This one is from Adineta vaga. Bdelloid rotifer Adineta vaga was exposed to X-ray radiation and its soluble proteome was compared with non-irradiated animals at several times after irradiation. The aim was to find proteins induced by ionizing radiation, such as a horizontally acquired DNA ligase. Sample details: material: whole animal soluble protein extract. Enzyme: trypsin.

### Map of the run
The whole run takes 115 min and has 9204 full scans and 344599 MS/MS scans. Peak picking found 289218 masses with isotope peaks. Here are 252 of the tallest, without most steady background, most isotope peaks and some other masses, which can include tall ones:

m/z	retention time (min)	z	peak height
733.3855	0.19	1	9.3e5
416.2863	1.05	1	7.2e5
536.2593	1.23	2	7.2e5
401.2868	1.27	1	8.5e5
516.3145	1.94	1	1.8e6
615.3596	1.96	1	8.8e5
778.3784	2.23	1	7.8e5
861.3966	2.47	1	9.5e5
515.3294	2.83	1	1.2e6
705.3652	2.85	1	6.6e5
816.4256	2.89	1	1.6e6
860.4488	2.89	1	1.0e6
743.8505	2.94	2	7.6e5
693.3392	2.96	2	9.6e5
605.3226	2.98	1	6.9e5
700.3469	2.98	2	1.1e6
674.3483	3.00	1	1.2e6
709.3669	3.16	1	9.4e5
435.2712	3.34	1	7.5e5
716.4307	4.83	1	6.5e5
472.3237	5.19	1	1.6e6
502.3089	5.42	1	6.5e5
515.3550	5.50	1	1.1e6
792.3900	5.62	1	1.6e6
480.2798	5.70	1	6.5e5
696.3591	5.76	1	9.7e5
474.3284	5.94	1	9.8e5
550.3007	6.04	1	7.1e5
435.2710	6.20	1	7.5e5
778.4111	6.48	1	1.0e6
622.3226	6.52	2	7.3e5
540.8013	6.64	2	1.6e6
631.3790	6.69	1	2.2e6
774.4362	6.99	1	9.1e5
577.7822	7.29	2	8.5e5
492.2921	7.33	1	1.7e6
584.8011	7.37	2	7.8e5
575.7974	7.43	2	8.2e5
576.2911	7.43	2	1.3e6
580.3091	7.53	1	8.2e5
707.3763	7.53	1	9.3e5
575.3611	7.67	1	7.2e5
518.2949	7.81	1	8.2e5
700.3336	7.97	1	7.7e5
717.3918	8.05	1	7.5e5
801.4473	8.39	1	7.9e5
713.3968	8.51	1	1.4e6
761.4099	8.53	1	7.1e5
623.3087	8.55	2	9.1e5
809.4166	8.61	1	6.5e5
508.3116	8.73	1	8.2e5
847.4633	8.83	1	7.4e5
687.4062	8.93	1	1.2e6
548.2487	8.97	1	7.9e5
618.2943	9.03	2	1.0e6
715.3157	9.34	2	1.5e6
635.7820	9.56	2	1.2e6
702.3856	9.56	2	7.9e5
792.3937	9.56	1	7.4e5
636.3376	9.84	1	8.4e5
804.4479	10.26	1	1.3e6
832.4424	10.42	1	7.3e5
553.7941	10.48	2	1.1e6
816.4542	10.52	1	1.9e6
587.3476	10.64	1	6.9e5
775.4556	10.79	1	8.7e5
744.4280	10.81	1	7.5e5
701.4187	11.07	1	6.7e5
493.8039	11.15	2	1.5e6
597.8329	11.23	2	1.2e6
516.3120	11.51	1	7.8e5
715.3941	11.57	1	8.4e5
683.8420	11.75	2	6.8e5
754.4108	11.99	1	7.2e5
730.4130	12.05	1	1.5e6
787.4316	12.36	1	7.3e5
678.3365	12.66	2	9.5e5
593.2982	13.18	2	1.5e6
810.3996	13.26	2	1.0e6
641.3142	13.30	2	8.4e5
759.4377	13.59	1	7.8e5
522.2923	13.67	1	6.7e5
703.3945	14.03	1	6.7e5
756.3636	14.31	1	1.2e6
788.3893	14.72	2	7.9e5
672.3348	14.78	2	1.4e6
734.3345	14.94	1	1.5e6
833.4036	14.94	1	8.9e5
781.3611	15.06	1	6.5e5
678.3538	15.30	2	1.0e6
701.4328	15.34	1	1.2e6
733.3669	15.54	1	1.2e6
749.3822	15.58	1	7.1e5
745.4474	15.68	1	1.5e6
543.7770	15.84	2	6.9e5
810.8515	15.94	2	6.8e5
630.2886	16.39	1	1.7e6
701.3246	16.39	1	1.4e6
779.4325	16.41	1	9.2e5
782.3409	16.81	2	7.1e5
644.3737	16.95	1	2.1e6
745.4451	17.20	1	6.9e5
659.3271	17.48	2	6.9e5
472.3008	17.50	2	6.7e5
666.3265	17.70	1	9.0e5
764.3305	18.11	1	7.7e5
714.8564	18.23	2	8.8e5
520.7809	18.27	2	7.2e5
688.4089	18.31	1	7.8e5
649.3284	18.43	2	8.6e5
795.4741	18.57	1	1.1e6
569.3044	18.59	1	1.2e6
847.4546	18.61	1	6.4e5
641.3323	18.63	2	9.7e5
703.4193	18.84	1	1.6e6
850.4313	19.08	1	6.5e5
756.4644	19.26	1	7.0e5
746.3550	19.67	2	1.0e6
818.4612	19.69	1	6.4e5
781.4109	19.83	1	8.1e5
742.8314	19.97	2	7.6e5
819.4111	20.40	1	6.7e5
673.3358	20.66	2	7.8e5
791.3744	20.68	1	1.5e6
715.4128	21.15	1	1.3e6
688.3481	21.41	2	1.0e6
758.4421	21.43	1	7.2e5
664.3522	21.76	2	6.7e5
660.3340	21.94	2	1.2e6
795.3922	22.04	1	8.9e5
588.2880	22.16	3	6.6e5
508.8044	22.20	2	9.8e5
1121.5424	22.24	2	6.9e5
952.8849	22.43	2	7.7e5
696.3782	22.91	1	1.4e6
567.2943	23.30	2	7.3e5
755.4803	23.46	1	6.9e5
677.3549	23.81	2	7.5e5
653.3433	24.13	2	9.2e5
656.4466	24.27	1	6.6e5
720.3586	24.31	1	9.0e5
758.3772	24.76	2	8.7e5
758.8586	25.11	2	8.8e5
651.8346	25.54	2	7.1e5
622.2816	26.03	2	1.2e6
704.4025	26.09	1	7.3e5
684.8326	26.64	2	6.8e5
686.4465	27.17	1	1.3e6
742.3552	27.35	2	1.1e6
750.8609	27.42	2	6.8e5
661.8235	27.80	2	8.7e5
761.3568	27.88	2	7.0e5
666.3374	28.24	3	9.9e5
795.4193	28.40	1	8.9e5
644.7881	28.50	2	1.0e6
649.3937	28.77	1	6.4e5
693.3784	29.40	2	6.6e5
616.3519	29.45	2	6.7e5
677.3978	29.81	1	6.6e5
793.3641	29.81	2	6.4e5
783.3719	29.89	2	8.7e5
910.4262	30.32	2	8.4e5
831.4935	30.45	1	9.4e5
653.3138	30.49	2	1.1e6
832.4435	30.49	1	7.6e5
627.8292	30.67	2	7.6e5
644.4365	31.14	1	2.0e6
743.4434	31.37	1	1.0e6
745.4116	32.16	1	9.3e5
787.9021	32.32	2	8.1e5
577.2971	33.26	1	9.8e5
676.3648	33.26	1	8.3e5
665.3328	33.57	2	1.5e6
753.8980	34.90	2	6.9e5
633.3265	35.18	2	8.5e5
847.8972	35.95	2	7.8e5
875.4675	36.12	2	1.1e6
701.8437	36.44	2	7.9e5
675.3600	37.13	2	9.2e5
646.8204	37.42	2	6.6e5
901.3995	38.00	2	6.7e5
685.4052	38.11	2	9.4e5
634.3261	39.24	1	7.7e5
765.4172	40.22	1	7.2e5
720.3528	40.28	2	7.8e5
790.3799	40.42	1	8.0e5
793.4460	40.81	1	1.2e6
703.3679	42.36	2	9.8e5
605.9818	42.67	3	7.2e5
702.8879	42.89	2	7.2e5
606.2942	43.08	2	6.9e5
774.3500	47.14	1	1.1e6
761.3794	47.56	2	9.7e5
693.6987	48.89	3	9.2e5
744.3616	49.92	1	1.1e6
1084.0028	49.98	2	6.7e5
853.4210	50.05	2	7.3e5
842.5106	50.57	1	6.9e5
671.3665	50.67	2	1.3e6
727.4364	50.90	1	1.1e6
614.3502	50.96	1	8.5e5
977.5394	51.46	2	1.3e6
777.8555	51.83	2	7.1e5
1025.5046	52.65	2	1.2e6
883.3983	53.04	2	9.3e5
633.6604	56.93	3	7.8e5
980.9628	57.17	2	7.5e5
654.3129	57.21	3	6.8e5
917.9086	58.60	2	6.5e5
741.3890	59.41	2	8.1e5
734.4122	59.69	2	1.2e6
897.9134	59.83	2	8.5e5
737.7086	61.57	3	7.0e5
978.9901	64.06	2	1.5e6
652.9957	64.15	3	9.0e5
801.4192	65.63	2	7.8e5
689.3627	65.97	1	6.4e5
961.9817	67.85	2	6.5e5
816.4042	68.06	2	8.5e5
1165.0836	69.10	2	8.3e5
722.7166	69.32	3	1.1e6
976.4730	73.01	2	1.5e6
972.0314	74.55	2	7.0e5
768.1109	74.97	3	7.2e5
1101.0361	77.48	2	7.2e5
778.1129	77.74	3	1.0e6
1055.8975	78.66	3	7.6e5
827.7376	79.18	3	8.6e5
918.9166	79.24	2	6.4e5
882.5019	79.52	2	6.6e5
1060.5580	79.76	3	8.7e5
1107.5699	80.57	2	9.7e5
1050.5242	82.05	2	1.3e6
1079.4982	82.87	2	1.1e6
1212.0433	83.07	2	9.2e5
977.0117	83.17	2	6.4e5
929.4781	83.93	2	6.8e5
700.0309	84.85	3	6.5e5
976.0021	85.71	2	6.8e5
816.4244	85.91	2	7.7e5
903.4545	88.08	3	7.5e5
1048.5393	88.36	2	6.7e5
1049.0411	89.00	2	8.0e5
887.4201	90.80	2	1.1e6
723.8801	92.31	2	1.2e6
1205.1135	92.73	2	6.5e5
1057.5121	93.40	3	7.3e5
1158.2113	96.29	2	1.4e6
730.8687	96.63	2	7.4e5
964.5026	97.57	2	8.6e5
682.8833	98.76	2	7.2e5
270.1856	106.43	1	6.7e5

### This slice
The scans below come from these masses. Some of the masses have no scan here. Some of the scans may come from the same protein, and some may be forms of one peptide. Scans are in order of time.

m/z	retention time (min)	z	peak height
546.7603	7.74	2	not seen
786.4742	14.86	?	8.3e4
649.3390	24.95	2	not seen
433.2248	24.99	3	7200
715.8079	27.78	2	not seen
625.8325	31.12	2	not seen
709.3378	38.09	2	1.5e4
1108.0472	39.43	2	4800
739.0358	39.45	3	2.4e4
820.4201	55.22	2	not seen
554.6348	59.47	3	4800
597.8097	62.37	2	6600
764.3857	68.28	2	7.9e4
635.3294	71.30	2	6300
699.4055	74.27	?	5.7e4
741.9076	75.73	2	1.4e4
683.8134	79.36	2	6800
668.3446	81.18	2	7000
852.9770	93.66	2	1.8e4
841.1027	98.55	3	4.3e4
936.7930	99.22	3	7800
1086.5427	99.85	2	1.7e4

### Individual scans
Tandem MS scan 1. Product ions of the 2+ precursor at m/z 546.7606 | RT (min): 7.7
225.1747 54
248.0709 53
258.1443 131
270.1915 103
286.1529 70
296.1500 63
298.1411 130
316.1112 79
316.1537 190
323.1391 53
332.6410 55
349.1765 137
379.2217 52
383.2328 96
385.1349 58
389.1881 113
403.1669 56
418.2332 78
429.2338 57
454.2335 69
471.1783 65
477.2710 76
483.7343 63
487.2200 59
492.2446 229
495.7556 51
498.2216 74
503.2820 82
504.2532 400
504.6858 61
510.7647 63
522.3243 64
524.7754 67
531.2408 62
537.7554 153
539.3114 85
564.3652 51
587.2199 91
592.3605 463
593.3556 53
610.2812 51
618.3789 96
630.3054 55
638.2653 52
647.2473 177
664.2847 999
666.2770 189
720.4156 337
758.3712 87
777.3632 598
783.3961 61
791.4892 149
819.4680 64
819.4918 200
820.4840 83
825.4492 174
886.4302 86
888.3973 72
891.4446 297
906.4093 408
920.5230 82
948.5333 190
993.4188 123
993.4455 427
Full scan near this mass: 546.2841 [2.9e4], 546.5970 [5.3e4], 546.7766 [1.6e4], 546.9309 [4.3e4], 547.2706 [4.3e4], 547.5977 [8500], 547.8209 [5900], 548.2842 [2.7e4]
Fragment annotation: int C[+57.0215]S at 248.0709, y2-NH3 at 286.1529, b3-H2O at 298.1411, b3 at 316.1537, y5++ at 332.6410, y6++ at 389.1881, int ELC[+57.0215] at 403.1669, b4 at 429.2338, y4-NH3 at 487.2200, y4 at 504.2532, prec-H2O++ at 537.7554, y5-NH3 at 647.2473, y5 at 664.2847, y6 at 777.3632, y7-H2O at 888.3973, y7 at 906.4093, y8 at 993.4455
Likeliest peptide: VSELC[+57.0215]SNQR
Probability correct: 99%

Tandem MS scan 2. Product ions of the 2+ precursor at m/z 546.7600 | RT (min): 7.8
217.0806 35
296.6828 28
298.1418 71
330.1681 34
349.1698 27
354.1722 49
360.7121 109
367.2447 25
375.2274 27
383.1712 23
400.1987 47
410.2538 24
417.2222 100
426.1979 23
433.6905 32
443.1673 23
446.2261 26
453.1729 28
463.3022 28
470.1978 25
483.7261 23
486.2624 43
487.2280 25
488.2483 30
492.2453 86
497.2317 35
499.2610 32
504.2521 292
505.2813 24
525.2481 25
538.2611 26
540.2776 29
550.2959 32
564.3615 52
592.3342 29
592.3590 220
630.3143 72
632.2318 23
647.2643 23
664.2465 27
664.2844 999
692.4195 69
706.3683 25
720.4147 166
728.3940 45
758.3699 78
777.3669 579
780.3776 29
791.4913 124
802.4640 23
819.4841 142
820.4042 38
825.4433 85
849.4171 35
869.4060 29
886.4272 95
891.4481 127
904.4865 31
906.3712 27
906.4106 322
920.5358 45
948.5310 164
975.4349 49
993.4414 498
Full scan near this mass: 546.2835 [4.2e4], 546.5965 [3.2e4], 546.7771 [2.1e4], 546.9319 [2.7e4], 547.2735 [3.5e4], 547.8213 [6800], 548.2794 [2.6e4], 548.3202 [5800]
Same precursor as scan 1 and at about the same time. The peaks in common include scan 1's y4, y5, y6, y7 and y8.
Fragment annotation: int SE at 217.0806, b3-H2O at 298.1418, int SEL at 330.1681, y3-NH3 at 400.1987, y3 at 417.2222, y4-NH3 at 487.2280, y4 at 504.2521, y5 at 664.2844, y6 at 777.3669, y7 at 906.4106, y8-H2O at 975.4349, y8 at 993.4414
Likeliest peptide: VSELC[+57.0215]SNQR
Probability correct: 99%

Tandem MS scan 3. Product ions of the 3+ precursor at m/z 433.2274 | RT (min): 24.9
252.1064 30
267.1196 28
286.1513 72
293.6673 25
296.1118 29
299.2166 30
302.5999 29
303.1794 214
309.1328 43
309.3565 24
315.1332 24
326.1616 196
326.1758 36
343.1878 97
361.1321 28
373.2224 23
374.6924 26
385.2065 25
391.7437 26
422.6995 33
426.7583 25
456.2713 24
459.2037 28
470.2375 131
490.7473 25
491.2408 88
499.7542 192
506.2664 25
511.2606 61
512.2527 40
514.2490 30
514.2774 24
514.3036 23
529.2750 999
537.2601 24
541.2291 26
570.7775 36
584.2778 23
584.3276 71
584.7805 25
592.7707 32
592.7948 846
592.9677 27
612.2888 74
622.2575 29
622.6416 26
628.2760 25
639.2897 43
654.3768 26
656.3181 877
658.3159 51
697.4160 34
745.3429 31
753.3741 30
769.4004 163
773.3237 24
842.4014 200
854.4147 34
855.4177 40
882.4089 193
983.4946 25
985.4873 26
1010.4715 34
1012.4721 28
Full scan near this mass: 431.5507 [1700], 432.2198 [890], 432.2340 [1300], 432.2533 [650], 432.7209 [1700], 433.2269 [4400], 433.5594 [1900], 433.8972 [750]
Fragment annotation: y2-NH3 at 286.1513, y2 at 303.1794, int WR at 343.1878, b6++ at 385.2065, b3 at 456.2713, int RPTD at 470.2375, y8-H2O++ at 490.7473, y8-NH3++ at 491.2408, y8++ at 499.7542, y4-H2O at 511.2606, y4-NH3 at 512.2527, y4 at 529.2750, y9-NH3++ at 584.2778, y9-NH3++ isotope at 584.7805, y9++ at 592.7948, b5 at 654.3768, y6 at 745.3429, b6 at 769.4004, y7 at 842.4014
Likeliest peptide: IWRPTDPEQR
Probability correct: 99%

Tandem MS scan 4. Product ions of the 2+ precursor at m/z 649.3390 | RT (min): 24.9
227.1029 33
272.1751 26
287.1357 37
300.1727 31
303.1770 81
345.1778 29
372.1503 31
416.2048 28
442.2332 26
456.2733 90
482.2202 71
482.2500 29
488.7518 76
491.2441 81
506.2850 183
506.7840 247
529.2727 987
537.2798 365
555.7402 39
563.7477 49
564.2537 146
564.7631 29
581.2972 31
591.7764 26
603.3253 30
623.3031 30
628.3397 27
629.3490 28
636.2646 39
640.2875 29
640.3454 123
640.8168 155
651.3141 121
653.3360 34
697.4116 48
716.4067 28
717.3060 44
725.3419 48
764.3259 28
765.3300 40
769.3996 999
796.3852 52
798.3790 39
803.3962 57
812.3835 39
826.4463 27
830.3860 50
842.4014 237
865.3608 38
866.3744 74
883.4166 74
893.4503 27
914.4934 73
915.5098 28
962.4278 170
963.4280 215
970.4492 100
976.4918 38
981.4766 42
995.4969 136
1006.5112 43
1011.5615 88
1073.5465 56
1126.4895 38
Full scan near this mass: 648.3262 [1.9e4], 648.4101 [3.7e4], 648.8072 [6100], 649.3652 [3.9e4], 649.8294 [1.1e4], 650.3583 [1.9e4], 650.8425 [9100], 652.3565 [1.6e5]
The same neutral mass as scan 3, at another charge and at about the same time. Shared peaks include scan 3's b3, b6, y2, y4 and y7.
Fragment annotation: int PE at 227.1029, a2 at 272.1751, b2 at 300.1727, y2 at 303.1770, b3 at 456.2733, y8-NH3++ at 491.2441, y4 at 529.2727, prec-NH3++ at 640.8168, b6 at 769.3996, y7 at 842.4014, y8-NH3 at 981.4766, b8 at 995.4969
Likeliest peptide: IWRPTDPEQR
Probability correct: 85%
Other candidates: something unlisted, 15%

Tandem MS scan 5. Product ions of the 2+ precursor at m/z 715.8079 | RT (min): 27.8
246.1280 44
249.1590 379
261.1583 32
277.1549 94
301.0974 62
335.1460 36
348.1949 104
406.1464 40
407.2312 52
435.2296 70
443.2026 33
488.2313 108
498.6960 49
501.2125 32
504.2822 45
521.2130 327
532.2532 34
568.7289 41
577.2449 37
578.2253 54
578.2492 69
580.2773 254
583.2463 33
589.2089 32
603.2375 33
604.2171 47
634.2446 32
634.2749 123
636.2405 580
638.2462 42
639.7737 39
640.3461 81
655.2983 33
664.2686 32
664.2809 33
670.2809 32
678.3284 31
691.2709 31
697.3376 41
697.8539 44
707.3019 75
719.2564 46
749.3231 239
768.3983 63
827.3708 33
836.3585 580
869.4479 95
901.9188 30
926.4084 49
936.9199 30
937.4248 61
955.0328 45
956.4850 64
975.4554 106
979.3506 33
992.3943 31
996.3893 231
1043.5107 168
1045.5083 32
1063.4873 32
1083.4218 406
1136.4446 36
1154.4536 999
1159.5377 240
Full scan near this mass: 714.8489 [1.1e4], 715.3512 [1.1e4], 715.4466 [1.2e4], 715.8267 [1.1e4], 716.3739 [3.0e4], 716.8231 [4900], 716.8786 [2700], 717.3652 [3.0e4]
Fragment annotation: a2 at 249.1590, b2 at 277.1549, y2 at 335.1460, b3 at 348.1949, a4 at 407.2312, b4 at 435.2296, y8++ at 498.6960, y4 at 521.2130, y10-H2O++ at 568.7289, b5-H2O at 577.2449, y11++ at 634.2749, y5 at 636.2405, b6-H2O at 664.2809, prec-NH3++ at 707.3019, y6 at 749.3231, y7 at 836.3585, y8-NH3 at 979.3506, y8 at 996.3893, y9 at 1083.4218, y10-H2O at 1136.4446, y10 at 1154.4536
Likeliest peptide: YIASC[+57.0215]SIDGEC[+57.0215]R
Probability correct: 99%
Probable second peptide in the scan: QFANC[+57.0215]DQQLSSTQEHINK [z=3] - y2 at 261.1583, y5 at 640.3461, y6 at 768.3983, y7 at 869.4479, y8 at 956.4850, b8 at 992.3943, y9 at 1043.5107

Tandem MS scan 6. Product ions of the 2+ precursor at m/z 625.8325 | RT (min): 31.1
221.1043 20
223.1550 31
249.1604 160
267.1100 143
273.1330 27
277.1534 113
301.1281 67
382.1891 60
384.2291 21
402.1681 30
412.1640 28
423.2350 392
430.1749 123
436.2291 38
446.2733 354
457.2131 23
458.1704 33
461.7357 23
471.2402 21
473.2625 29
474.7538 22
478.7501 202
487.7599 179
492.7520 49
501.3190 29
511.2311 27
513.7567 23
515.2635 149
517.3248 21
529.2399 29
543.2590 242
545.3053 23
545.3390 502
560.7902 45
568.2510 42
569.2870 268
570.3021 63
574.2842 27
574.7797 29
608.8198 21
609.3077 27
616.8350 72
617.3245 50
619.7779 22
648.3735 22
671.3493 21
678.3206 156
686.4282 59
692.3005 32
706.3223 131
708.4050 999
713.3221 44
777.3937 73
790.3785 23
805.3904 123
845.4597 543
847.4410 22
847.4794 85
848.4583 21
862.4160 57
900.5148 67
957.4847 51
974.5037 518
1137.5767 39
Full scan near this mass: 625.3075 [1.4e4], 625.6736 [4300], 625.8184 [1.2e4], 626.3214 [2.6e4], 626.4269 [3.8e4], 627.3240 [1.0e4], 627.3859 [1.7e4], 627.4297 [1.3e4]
Fragment annotation: a2 at 249.1604, int EH at 267.1100, int HY-CO at 273.1330, b2 at 277.1534, int HY at 301.1281, int YEH-H2O at 412.1640, y7++ at 423.2350, int YEH at 430.1749, y4 at 446.2733, y8-H2O++ at 478.7501, y8++ at 487.7599, a4 at 515.2635, int EHYV at 529.2399, b4 at 543.2590, y5 at 545.3390, y9++ at 569.2870, prec-H2O++ at 616.8350, prec-NH3++ at 617.3245, b5 at 706.3223, y6 at 708.4050, a6 at 777.3937, b6 at 805.3904, y7 at 845.4597, b7 at 862.4160, b8-H2O at 957.4847, y8 at 974.5037, y9 at 1137.5767
Likeliest peptide: LYEHYVGITR
Probability correct: 99%

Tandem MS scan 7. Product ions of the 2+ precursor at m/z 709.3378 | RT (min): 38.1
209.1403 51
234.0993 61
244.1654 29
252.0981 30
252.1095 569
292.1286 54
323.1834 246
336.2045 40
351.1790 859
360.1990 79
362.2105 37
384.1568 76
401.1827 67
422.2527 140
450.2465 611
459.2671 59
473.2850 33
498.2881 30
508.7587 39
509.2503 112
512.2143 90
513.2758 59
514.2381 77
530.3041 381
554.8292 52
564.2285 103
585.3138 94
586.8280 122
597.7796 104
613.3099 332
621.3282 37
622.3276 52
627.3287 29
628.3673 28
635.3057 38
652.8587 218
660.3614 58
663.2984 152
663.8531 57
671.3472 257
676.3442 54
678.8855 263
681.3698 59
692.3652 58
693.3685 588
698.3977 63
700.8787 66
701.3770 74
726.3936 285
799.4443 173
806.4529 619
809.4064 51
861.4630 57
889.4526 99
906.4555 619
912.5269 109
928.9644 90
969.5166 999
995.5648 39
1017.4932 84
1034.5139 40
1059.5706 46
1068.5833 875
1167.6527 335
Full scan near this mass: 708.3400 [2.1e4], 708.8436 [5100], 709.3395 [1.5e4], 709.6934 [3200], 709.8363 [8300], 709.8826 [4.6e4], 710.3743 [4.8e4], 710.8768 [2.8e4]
Fragment annotation: y2 at 244.1654, b3 at 384.1568, y9-H2O++ at 508.7587, y9-NH3++ at 509.2503, b4 at 512.2143, y5 at 621.3282, y7 at 809.4064, y8 at 906.4555, y9-NH3 at 1017.4932, y9 at 1034.5139
Likeliest peptide: YGYQPTSYDVPK
Probability correct: 90%
Probable second peptide in the scan: GGHVVYIYGIGQR [z=2] - b3 at 252.1095, b4 at 351.1790, y3 at 360.1990, b5 at 450.2465, y4 at 473.2850, y5 at 530.3041, b6 at 613.3099, y6 at 693.3685, b7 at 726.3936, y7 at 806.4529, b8 at 889.4526, y8 at 969.5166, y9 at 1068.5833, y10 at 1167.6527

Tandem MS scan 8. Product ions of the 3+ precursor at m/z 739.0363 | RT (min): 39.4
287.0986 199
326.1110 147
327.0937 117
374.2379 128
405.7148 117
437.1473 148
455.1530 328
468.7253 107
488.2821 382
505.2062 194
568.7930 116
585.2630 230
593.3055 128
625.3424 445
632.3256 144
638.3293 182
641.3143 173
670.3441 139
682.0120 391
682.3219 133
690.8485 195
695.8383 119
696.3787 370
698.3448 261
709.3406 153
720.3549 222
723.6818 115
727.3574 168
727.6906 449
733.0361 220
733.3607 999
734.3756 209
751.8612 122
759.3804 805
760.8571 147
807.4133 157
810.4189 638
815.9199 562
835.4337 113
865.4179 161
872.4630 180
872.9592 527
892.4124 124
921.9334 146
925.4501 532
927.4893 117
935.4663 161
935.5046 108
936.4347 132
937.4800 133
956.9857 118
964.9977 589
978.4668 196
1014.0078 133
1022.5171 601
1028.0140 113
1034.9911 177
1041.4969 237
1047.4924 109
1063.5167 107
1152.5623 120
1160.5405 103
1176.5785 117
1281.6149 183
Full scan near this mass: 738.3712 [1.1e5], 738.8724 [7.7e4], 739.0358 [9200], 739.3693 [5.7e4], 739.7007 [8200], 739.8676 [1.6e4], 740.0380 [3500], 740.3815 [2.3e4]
Fragment annotation: b3 at 287.0986, b4-H2O at 326.1110, b4-NH3 at 327.0937, y3 at 374.2379, y7++ at 405.7148, b5-NH3 at 455.1530, y4 at 488.2821, b6 at 585.2630, y5 at 625.3424, y11++ at 641.3143, y18+++ at 682.0120, y12++ at 690.8485, y6 at 696.3787, b7 at 698.3448, prec-H2O+++ at 733.0361, prec-NH3+++ at 733.3607, y13++ at 759.3804, y14-NH3++ at 807.4133, y7 at 810.4189, y14++ at 815.9199, y15++ at 872.4630, y8 at 925.4501, y16-H2O++ at 927.4893, y17++ at 964.9977, y18-NH3++ at 1014.0078, y18++ at 1022.5171, b19++ at 1034.9911, b10 at 1063.5167, y10 at 1152.5623, b11-NH3 at 1160.5405, y11 at 1281.6149
Likeliest peptide: GNDGQLLHVENIDNAHNLNK
Probability correct: 99%

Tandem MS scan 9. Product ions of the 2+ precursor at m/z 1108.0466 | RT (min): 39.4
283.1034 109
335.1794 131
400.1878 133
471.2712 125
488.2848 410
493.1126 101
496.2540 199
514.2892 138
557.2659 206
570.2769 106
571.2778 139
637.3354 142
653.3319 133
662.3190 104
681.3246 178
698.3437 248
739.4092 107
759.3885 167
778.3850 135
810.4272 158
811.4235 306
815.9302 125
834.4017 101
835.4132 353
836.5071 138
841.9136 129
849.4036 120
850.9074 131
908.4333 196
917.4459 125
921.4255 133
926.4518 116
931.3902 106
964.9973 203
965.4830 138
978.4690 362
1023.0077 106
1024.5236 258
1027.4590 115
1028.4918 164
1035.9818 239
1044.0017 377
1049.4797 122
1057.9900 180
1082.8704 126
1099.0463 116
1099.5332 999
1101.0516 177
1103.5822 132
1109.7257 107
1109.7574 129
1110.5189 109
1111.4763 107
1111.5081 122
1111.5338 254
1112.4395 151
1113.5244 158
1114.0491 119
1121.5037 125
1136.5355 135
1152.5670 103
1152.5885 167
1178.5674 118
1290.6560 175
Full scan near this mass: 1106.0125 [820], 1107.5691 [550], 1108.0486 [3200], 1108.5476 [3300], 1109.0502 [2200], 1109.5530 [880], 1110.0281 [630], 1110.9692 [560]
Same neutral mass as scan 8, at another charge and at about the same time. The peaks in common include scan 8's b7, y4, y7, y10, y13++, y14++ and y17++.
Fragment annotation: y4 at 488.2848, b7-NH3 at 681.3246, b7 at 698.3437, y13++ at 759.3885, y7 at 810.4272, y14++ at 815.9302, b8 at 835.4132, y8-NH3 at 908.4333, b9-NH3 at 917.4459, b17++ at 921.4255, y17++ at 964.9973, prec-H2O++ at 1099.0463, prec-NH3++ at 1099.5332, y10 at 1152.5670, b12 at 1290.6560
Likeliest peptide: GNDGQLLHVENIDNAHNLNK
Probability correct: 90%

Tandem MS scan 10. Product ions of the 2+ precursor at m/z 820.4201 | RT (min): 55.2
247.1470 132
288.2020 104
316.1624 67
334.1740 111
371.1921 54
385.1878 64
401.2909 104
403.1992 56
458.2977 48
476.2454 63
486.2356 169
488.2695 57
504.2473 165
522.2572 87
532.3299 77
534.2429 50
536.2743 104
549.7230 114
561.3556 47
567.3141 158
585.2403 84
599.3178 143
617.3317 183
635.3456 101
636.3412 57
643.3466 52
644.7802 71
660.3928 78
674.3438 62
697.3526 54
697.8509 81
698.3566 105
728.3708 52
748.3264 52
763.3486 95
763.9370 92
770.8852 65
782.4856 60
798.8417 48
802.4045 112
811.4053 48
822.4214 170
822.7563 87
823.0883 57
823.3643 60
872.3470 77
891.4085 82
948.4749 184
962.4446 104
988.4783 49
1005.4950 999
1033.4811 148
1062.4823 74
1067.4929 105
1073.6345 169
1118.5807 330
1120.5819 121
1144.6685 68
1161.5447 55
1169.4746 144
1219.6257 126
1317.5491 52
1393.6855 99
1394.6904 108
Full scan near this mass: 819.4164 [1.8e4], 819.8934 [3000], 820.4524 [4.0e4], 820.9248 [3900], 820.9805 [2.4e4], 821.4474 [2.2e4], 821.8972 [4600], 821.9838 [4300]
Fragment annotation: -
Likeliest peptide: unassigned

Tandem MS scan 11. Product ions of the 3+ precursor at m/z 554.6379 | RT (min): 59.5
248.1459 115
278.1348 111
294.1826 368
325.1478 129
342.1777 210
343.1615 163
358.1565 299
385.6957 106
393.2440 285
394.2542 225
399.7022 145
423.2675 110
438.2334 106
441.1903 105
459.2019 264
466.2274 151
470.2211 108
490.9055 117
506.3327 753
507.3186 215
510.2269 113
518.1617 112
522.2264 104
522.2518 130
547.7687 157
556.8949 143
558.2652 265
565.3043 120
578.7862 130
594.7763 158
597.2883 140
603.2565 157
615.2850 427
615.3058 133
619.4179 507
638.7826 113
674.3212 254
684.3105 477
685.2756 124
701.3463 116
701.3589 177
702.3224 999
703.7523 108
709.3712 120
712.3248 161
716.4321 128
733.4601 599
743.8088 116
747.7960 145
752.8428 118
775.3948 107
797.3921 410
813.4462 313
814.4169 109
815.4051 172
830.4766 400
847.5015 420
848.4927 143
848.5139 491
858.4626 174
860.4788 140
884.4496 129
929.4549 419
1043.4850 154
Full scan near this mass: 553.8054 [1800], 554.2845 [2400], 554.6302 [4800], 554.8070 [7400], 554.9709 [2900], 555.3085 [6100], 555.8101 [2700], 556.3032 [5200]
Fragment annotation: y2 at 294.1826, int INN at 342.1777, b3 at 358.1565, y3 at 393.2440, y4 at 506.3327, b10++ at 522.2518, b5 at 558.2652, b11++ at 578.7862, b6-H2O at 597.2883, b6 at 615.2850, y5 at 619.4179, a7 at 674.3212, b7-H2O at 684.3105, b7 at 702.3224, y6-NH3 at 716.4321, y6 at 733.4601, b8-H2O at 797.3921, b8 at 815.4051, y7-NH3 at 830.4766, y7 at 847.5015, b9 at 929.4549, b10 at 1043.4850
Likeliest peptide: GYHSIGSINNIIVFK
Probability correct: 99%

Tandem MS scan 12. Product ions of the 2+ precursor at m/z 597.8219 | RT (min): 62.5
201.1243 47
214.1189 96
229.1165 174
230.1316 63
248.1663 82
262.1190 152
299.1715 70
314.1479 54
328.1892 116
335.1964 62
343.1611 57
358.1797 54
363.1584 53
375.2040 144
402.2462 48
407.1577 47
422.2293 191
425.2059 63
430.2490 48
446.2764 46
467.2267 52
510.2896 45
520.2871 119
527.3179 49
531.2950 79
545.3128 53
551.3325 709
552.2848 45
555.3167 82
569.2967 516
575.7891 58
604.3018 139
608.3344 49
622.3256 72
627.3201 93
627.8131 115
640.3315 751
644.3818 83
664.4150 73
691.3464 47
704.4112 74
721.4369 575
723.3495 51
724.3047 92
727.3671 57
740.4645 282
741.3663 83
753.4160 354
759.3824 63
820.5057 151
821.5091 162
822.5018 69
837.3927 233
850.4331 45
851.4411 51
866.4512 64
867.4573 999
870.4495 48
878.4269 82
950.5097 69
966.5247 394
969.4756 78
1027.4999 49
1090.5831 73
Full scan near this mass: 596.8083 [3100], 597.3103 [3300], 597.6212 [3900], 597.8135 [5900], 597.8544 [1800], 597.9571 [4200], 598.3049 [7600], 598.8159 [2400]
Fragment annotation: a2 at 201.1243, int VN at 214.1189, b2 at 229.1165, int NIA at 299.1715, b3 at 328.1892, y3 at 335.1964, y4 at 422.2293, b4-NH3 at 425.2059, a5 at 527.3179, y10-H2O++ at 531.2950, b5 at 555.3167, y5 at 569.2967, b6-H2O at 608.3344, y6-H2O at 622.3256, y6 at 640.3315, y7 at 753.4160, y8-NH3 at 850.4331, y8 at 867.4573, y9 at 966.5247
Likeliest peptide: DLVNIAFSSTK
Probability correct: 99%

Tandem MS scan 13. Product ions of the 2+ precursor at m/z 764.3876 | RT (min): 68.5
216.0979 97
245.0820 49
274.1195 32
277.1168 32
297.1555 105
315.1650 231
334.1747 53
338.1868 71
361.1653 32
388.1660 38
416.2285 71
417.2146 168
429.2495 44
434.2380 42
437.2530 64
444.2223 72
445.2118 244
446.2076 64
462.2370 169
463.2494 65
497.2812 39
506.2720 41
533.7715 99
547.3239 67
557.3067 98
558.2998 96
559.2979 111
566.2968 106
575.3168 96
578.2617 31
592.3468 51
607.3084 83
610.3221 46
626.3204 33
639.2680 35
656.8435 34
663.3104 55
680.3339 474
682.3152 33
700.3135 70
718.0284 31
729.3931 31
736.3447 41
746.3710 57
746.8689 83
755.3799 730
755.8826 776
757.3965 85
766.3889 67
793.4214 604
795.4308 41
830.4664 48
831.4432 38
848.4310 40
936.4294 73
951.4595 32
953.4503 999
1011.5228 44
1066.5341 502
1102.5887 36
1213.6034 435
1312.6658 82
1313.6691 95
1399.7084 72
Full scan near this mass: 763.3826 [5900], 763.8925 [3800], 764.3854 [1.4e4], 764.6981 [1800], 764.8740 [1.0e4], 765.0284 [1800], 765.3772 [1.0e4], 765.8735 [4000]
Fragment annotation: b2 at 216.0979, int LC[+57.0215] at 274.1195, b3-H2O at 297.1555, b3 at 315.1650, int SVF at 334.1747, y2 at 338.1868, int C[+57.0215]LN at 388.1660, a4 at 434.2380, y3 at 437.2530, b4-H2O at 444.2223, b4-NH3 at 445.2118, b4 at 462.2370, y8++ at 533.7715, a5 at 547.3239, b5-H2O at 557.3067, b5-NH3 at 558.2998, y4 at 566.2968, b5 at 575.3168, y9++ at 607.3084, y10++ at 656.8435, y5-NH3 at 663.3104, y5 at 680.3339, prec-H2O++ at 755.3799, prec-NH3++ at 755.8826, y6 at 793.4214, b7 at 848.4310, y7-NH3 at 936.4294, y7 at 953.4503, y8 at 1066.5341, y9 at 1213.6034, y10 at 1312.6658, y10 isotope at 1313.6691, y11 at 1399.7084
Likeliest peptide: QSVFLC[+57.0215]LNEVYR
Probability correct: 99%

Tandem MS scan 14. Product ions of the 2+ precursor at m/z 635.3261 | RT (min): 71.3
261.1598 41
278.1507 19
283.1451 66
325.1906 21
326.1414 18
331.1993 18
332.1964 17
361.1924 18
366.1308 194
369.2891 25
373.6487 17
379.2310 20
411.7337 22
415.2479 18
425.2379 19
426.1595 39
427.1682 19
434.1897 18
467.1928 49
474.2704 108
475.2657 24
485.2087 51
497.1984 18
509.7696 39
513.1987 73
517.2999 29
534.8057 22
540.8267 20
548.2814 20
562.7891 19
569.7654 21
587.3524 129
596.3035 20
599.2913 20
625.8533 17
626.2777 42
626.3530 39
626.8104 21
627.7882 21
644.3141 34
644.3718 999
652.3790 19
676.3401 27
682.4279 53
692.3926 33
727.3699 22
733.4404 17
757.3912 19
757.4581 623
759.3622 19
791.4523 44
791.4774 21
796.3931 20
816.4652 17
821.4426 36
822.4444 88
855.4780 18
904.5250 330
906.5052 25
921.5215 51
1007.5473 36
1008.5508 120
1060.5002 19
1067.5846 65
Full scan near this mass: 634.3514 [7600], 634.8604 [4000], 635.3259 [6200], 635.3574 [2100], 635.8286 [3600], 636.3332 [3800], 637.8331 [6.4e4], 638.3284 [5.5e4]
Fragment annotation: int FI at 261.1598, b3 at 366.1308, y7++ at 379.2310, y4 at 474.2704, b4 at 513.1987, y5 at 587.3524, b5 at 626.2777, y6-H2O at 626.3530, prec-NH3++ at 626.8104, y6 at 644.3718, y7 at 757.4581, b7 at 796.3931, y8 at 904.5250, y9 at 1067.5846
Likeliest peptide: SDYFIGLIGER
Probability correct: 99%

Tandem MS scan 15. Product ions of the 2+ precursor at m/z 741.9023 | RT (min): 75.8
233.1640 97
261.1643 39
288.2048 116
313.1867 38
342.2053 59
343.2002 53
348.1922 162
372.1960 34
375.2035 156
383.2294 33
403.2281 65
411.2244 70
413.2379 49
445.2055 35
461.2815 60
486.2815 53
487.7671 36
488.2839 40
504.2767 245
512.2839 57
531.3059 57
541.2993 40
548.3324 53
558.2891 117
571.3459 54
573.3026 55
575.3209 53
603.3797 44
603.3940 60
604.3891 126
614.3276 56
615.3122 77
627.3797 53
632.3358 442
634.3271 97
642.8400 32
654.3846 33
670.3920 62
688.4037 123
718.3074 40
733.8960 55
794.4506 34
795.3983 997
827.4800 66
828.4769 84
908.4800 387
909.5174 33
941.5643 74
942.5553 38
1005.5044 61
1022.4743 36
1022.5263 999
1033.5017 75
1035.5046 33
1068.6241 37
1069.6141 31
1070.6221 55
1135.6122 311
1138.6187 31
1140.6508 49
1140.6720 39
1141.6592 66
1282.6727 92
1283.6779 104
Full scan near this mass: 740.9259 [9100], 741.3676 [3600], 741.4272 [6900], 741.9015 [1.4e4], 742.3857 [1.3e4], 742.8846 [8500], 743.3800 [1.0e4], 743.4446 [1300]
Fragment annotation: y2 at 288.2048, b3 at 348.1922, int FIN at 375.2035, y3 at 403.2281, b4 at 461.2815, int LFIN at 488.2839, y4 at 504.2767, b5-NH3 at 558.2891, b5 at 575.3209, y5-H2O at 614.3276, y5-NH3 at 615.3122, y5 at 632.3358, b6-H2O at 670.3920, b6 at 688.4037, y6 at 795.3983, y7 at 908.4800, y8-NH3 at 1005.5044, y8 at 1022.5263, y9 at 1135.6122, y10 at 1282.6727, y10 isotope at 1283.6779
Likeliest peptide: SLFINLYQTDLR
Probability correct: 99%
Probable second peptide in the scan: DILAQISHPFIVK [z=2] - b3 at 342.2053, b4 at 413.2379, b5 at 541.2993, b6 at 654.3846, y7 at 827.4800, y9 at 1068.6241

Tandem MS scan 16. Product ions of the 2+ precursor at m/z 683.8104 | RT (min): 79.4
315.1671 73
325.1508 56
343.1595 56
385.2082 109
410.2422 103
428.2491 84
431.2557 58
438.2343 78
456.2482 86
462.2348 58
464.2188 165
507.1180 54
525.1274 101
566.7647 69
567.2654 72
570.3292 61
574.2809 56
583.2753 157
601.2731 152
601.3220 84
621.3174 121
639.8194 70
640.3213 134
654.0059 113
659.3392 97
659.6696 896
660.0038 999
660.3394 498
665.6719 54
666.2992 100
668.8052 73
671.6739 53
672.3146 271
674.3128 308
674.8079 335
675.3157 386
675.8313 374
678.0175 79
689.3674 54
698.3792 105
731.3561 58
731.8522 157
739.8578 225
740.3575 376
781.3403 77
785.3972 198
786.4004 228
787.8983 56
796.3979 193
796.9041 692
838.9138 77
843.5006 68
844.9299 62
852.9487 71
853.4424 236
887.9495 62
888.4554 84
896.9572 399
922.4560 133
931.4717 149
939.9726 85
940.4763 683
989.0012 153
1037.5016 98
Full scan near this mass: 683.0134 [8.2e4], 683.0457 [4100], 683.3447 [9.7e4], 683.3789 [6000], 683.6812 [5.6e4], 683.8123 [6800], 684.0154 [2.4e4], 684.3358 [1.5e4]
Fragment annotation: -
Likeliest peptide: unknown
A peptide near this m/z would explain some peaks: APSSLLEALENHLAHMEGK [z=3] - b4 at 343.1595, b5 at 456.2482, y4 at 464.2188, y5 at 601.2731, y6 at 672.3146, y7 at 785.3972, y8 at 922.4560

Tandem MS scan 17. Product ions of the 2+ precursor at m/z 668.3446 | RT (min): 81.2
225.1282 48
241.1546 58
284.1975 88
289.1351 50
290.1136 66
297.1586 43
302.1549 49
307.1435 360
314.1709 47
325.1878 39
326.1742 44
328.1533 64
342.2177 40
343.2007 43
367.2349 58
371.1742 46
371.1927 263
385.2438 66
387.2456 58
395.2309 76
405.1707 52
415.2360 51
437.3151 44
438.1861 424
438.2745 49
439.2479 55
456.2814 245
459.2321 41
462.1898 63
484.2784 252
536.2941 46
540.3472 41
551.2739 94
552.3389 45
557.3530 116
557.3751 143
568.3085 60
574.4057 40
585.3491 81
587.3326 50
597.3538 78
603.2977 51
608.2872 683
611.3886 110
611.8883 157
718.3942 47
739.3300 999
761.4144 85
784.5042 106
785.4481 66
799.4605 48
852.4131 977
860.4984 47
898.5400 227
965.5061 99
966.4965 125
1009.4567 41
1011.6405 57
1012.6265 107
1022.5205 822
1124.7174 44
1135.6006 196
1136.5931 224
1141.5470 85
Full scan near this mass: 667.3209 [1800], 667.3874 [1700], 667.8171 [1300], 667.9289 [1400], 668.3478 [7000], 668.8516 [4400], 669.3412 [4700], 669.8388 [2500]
Fragment annotation: int IGL at 284.1975, y2-H2O at 289.1351, y2-NH3 at 290.1136, int LMG at 302.1549, y2 at 307.1435, b3 at 314.1709, a4 at 343.2007, b4 at 371.1927, int GLLM at 415.2360, y3 at 438.1861, a5 at 456.2814, b5 at 484.2784, y4 at 551.2739, y10++ at 568.3085, b6 at 597.3538, y5 at 608.2872, y6 at 739.3300, y7 at 852.4131, y8 at 965.5061, y9 at 1022.5205, y10 at 1135.6006
Likeliest peptide: AEIGLLMGLMC[+57.0215]K
Probability correct: 99%

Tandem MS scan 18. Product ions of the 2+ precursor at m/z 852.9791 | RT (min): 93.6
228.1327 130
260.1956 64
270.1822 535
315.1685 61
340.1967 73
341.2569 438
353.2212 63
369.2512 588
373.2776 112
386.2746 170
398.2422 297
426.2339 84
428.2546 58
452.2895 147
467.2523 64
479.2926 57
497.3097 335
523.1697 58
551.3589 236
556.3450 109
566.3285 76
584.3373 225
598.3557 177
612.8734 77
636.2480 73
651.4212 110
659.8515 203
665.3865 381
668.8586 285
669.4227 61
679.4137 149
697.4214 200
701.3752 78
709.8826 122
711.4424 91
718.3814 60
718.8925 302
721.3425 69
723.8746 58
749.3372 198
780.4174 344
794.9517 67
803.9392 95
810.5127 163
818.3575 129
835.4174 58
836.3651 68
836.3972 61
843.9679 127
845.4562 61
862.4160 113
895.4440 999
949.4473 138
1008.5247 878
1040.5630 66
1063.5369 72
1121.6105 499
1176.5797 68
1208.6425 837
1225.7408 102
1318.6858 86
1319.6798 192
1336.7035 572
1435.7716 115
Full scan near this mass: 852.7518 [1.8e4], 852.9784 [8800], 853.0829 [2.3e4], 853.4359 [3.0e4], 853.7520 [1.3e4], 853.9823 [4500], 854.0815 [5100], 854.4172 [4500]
Fragment annotation: int VQ at 228.1327, y2 at 260.1956, b3 at 270.1822, int VQS at 315.1685, a4 at 341.2569, b4 at 369.2512, y3 at 373.2776, int GLVQ at 398.2422, b5-H2O at 479.2926, b5 at 497.3097, int DDYE at 523.1697, a6 at 556.3450, b6-H2O at 566.3285, b6 at 584.3373, y11-H2O++ at 659.8515, y5 at 665.3865, y11++ at 668.8586, b7-H2O at 679.4137, b7 at 697.4214, y12-NH3++ at 709.8826, y12++ at 718.3814, y6 at 780.4174, b8 at 810.5127, prec-H2O++ at 843.9679, y7 at 895.4440, y8 at 1008.5247, b10 at 1040.5630, y9 at 1121.6105, y10 at 1208.6425, y11-H2O at 1318.6858, y11-NH3 at 1319.6798, y11 at 1336.7035, y12 at 1435.7716
Likeliest peptide: VGLVQSLIDDYELIK
Probability correct: 99%

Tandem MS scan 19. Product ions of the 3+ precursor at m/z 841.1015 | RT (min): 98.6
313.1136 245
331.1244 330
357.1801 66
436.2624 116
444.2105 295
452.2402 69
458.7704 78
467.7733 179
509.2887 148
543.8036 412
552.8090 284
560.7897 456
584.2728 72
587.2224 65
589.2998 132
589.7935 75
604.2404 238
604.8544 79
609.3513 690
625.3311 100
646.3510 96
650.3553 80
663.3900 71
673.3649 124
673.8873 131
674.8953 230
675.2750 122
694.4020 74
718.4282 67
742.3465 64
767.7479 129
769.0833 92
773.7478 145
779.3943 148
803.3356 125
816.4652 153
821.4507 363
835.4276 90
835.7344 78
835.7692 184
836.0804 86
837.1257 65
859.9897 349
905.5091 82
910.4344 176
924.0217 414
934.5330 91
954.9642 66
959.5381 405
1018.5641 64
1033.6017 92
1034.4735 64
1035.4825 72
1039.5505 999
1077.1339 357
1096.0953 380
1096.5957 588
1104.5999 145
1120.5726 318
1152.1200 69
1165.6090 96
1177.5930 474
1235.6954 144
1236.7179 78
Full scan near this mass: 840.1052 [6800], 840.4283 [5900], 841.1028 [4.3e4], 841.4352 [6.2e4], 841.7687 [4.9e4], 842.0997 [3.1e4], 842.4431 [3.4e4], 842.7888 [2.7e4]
Fragment annotation: -
Likeliest peptide: unknown

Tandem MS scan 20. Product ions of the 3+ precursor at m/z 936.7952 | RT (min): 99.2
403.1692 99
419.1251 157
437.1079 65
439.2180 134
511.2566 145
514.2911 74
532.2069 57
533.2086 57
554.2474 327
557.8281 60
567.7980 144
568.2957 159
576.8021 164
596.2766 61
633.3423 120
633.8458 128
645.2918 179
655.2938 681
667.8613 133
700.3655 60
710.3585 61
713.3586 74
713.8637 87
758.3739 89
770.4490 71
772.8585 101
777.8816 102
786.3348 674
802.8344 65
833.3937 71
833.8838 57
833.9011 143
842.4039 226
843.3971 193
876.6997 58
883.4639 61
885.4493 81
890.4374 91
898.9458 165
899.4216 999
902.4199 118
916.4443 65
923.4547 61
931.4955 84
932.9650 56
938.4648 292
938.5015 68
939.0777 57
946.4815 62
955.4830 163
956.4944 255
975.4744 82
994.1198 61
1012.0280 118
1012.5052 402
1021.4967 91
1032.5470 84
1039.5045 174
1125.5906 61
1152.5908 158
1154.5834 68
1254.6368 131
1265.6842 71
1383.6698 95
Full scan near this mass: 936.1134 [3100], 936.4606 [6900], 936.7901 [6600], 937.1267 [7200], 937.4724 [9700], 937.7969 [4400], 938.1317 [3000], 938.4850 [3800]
Fragment annotation: int LC[+57.0215]E at 403.1692, int C[+57.0215]EE at 419.1251, y3 at 439.2180, b9-H2O++ at 511.2566, int LC[+57.0215]EE at 532.2069, y4 at 554.2474, b10-H2O++ at 567.7980, b10-NH3++ at 568.2957, b10++ at 576.8021, b11++ at 633.3423, b11++ isotope at 633.8458, b6-NH3 at 645.2918, y5 at 655.2938, b12++ at 713.3586, b12++ isotope at 713.8637, b13++ at 777.8816, y6 at 786.3348, b14-H2O++ at 833.3937, b14-NH3++ at 833.8838, b14++ at 842.4039, y14++ at 885.4493, b15-NH3++ at 890.4374, b15++ at 898.9458, y7 at 899.4216, b8 at 938.4648, b16-H2O++ at 946.4815, b16++ at 955.4830, b17++ at 1012.0280, y8 at 1012.5052, b9-H2O at 1021.4967, b9 at 1039.5045, y9 at 1125.5906, b10 at 1152.5908, y10 at 1254.6368, b11 at 1265.6842, y11 at 1383.6698
Likeliest peptide: DSFKPSYLTLLC[+57.0215]EELLLMTDYEK
Probability correct: 50%
Other candidates: DSFKPSYLTLIC[+57.0215]EELLLMTDYEK, 50%

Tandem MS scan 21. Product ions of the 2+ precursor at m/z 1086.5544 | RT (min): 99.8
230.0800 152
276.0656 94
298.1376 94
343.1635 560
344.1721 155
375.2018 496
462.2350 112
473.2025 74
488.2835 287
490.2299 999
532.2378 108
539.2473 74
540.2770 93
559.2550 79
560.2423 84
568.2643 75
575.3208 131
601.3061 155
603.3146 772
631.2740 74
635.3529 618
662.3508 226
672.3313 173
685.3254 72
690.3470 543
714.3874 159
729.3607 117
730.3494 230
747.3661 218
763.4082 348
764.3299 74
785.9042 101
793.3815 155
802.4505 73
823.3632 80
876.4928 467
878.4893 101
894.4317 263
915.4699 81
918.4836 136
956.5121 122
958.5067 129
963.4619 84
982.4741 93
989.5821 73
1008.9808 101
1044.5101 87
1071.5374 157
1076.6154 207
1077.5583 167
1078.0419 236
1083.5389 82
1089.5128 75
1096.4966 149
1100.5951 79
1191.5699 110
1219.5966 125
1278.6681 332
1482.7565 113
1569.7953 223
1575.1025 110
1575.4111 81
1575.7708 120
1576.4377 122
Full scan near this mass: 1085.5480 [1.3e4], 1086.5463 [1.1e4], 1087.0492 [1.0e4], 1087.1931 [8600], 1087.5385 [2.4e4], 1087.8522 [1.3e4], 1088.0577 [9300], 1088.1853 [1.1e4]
Fragment annotation: b2 at 230.0800, b3 at 343.1635, y3 at 375.2018, a4 at 462.2350, b4-NH3 at 473.2025, y4 at 488.2835, b4 at 490.2299, a5 at 575.3208, b5 at 603.3146, y5 at 635.3529, a6 at 662.3508, b6-H2O at 672.3313, b6 at 690.3470, b7-H2O at 729.3607, b7-NH3 at 730.3494, b7 at 747.3661, y6 at 763.4082, y7 at 876.4928, b8 at 894.4317, y16++ at 915.4699, b9-H2O at 963.4619, y8 at 989.5821, y9 at 1076.6154, prec-H2O++ at 1077.5583, prec-NH3++ at 1078.0419, b10 at 1096.4966, y11 at 1278.6681, y13 at 1482.7565, y14 at 1569.7953
Likeliest peptide: NDIFLSGFSDSILQFIAER
Probability correct: 99%

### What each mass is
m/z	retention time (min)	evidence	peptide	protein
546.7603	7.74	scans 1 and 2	VSELC[+57.0215]SNQR	TROVE domain-containing protein (A0A814EEV4)
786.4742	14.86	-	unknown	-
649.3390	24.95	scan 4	IWRPTDPEQR	TROVE domain-containing protein (A0A814EEV4)
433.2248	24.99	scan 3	IWRPTDPEQR	TROVE domain-containing protein (A0A814EEV4)
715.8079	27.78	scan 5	YIASC[+57.0215]SIDGEC[+57.0215]R	TROVE domain-containing protein (A0A814EEV4)
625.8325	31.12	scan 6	LYEHYVGITR	TROVE domain-containing protein (A0A814EEV4)
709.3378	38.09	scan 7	YGYQPTSYDVPK	TROVE domain-containing protein (A0A814EEV4)
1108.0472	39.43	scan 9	GNDGQLLHVENIDNAHNLNK	TROVE domain-containing protein (A0A814EEV4)
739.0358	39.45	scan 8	GNDGQLLHVENIDNAHNLNK	TROVE domain-containing protein (A0A814EEV4)
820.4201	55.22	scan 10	unknown	-
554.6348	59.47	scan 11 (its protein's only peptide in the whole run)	GYHSIGSINNIIVFK	Glyoxalase-like domain-containing protein (A0A814SHU8) (rests on one peptide)
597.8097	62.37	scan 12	DLVNIAFSSTK	TROVE domain-containing protein (A0A814EEV4)
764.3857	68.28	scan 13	QSVFLC[+57.0215]LNEVYR	TROVE domain-containing protein (A0A814EEV4)
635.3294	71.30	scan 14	SDYFIGLIGER	TROVE domain-containing protein (A0A814EEV4)
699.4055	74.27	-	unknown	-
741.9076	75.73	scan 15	SLFINLYQTDLR	TROVE domain-containing protein (A0A814EEV4)
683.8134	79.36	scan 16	unknown	-
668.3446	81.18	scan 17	AEIGLLMGLMC[+57.0215]K	TROVE domain-containing protein (A0A814EEV4)
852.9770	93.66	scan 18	VGLVQSLIDDYELIK	TROVE domain-containing protein (A0A814EEV4)
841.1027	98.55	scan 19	unknown	-
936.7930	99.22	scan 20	DSFKPSYLTLLC[+57.0215]EELLLMTDYEK (I or L uncertain)	TROVE domain-containing protein (A0A814EEV4)
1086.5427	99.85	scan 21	NDIFLSGFSDSILQFIAER	TROVE domain-containing protein (A0A814EEV4)

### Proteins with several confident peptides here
- Scans 1, 2, 3, 4, 5, 6, 7, 8, 9, 12, 13, 14, 15, 17, 18, 20 and 21: 14 peptides of TROVE domain-containing protein (EDS130_LOCUS13236, A0A814EEV4, Adineta ricciae). These scans cover residues 715-726, 850-888, 956-967, 977-1011, 1213-1222, 1377-1399, 1453-1463, 1586-1600, 1799-1807, 1894-1905 and 2312-2321 of its 2741 residues.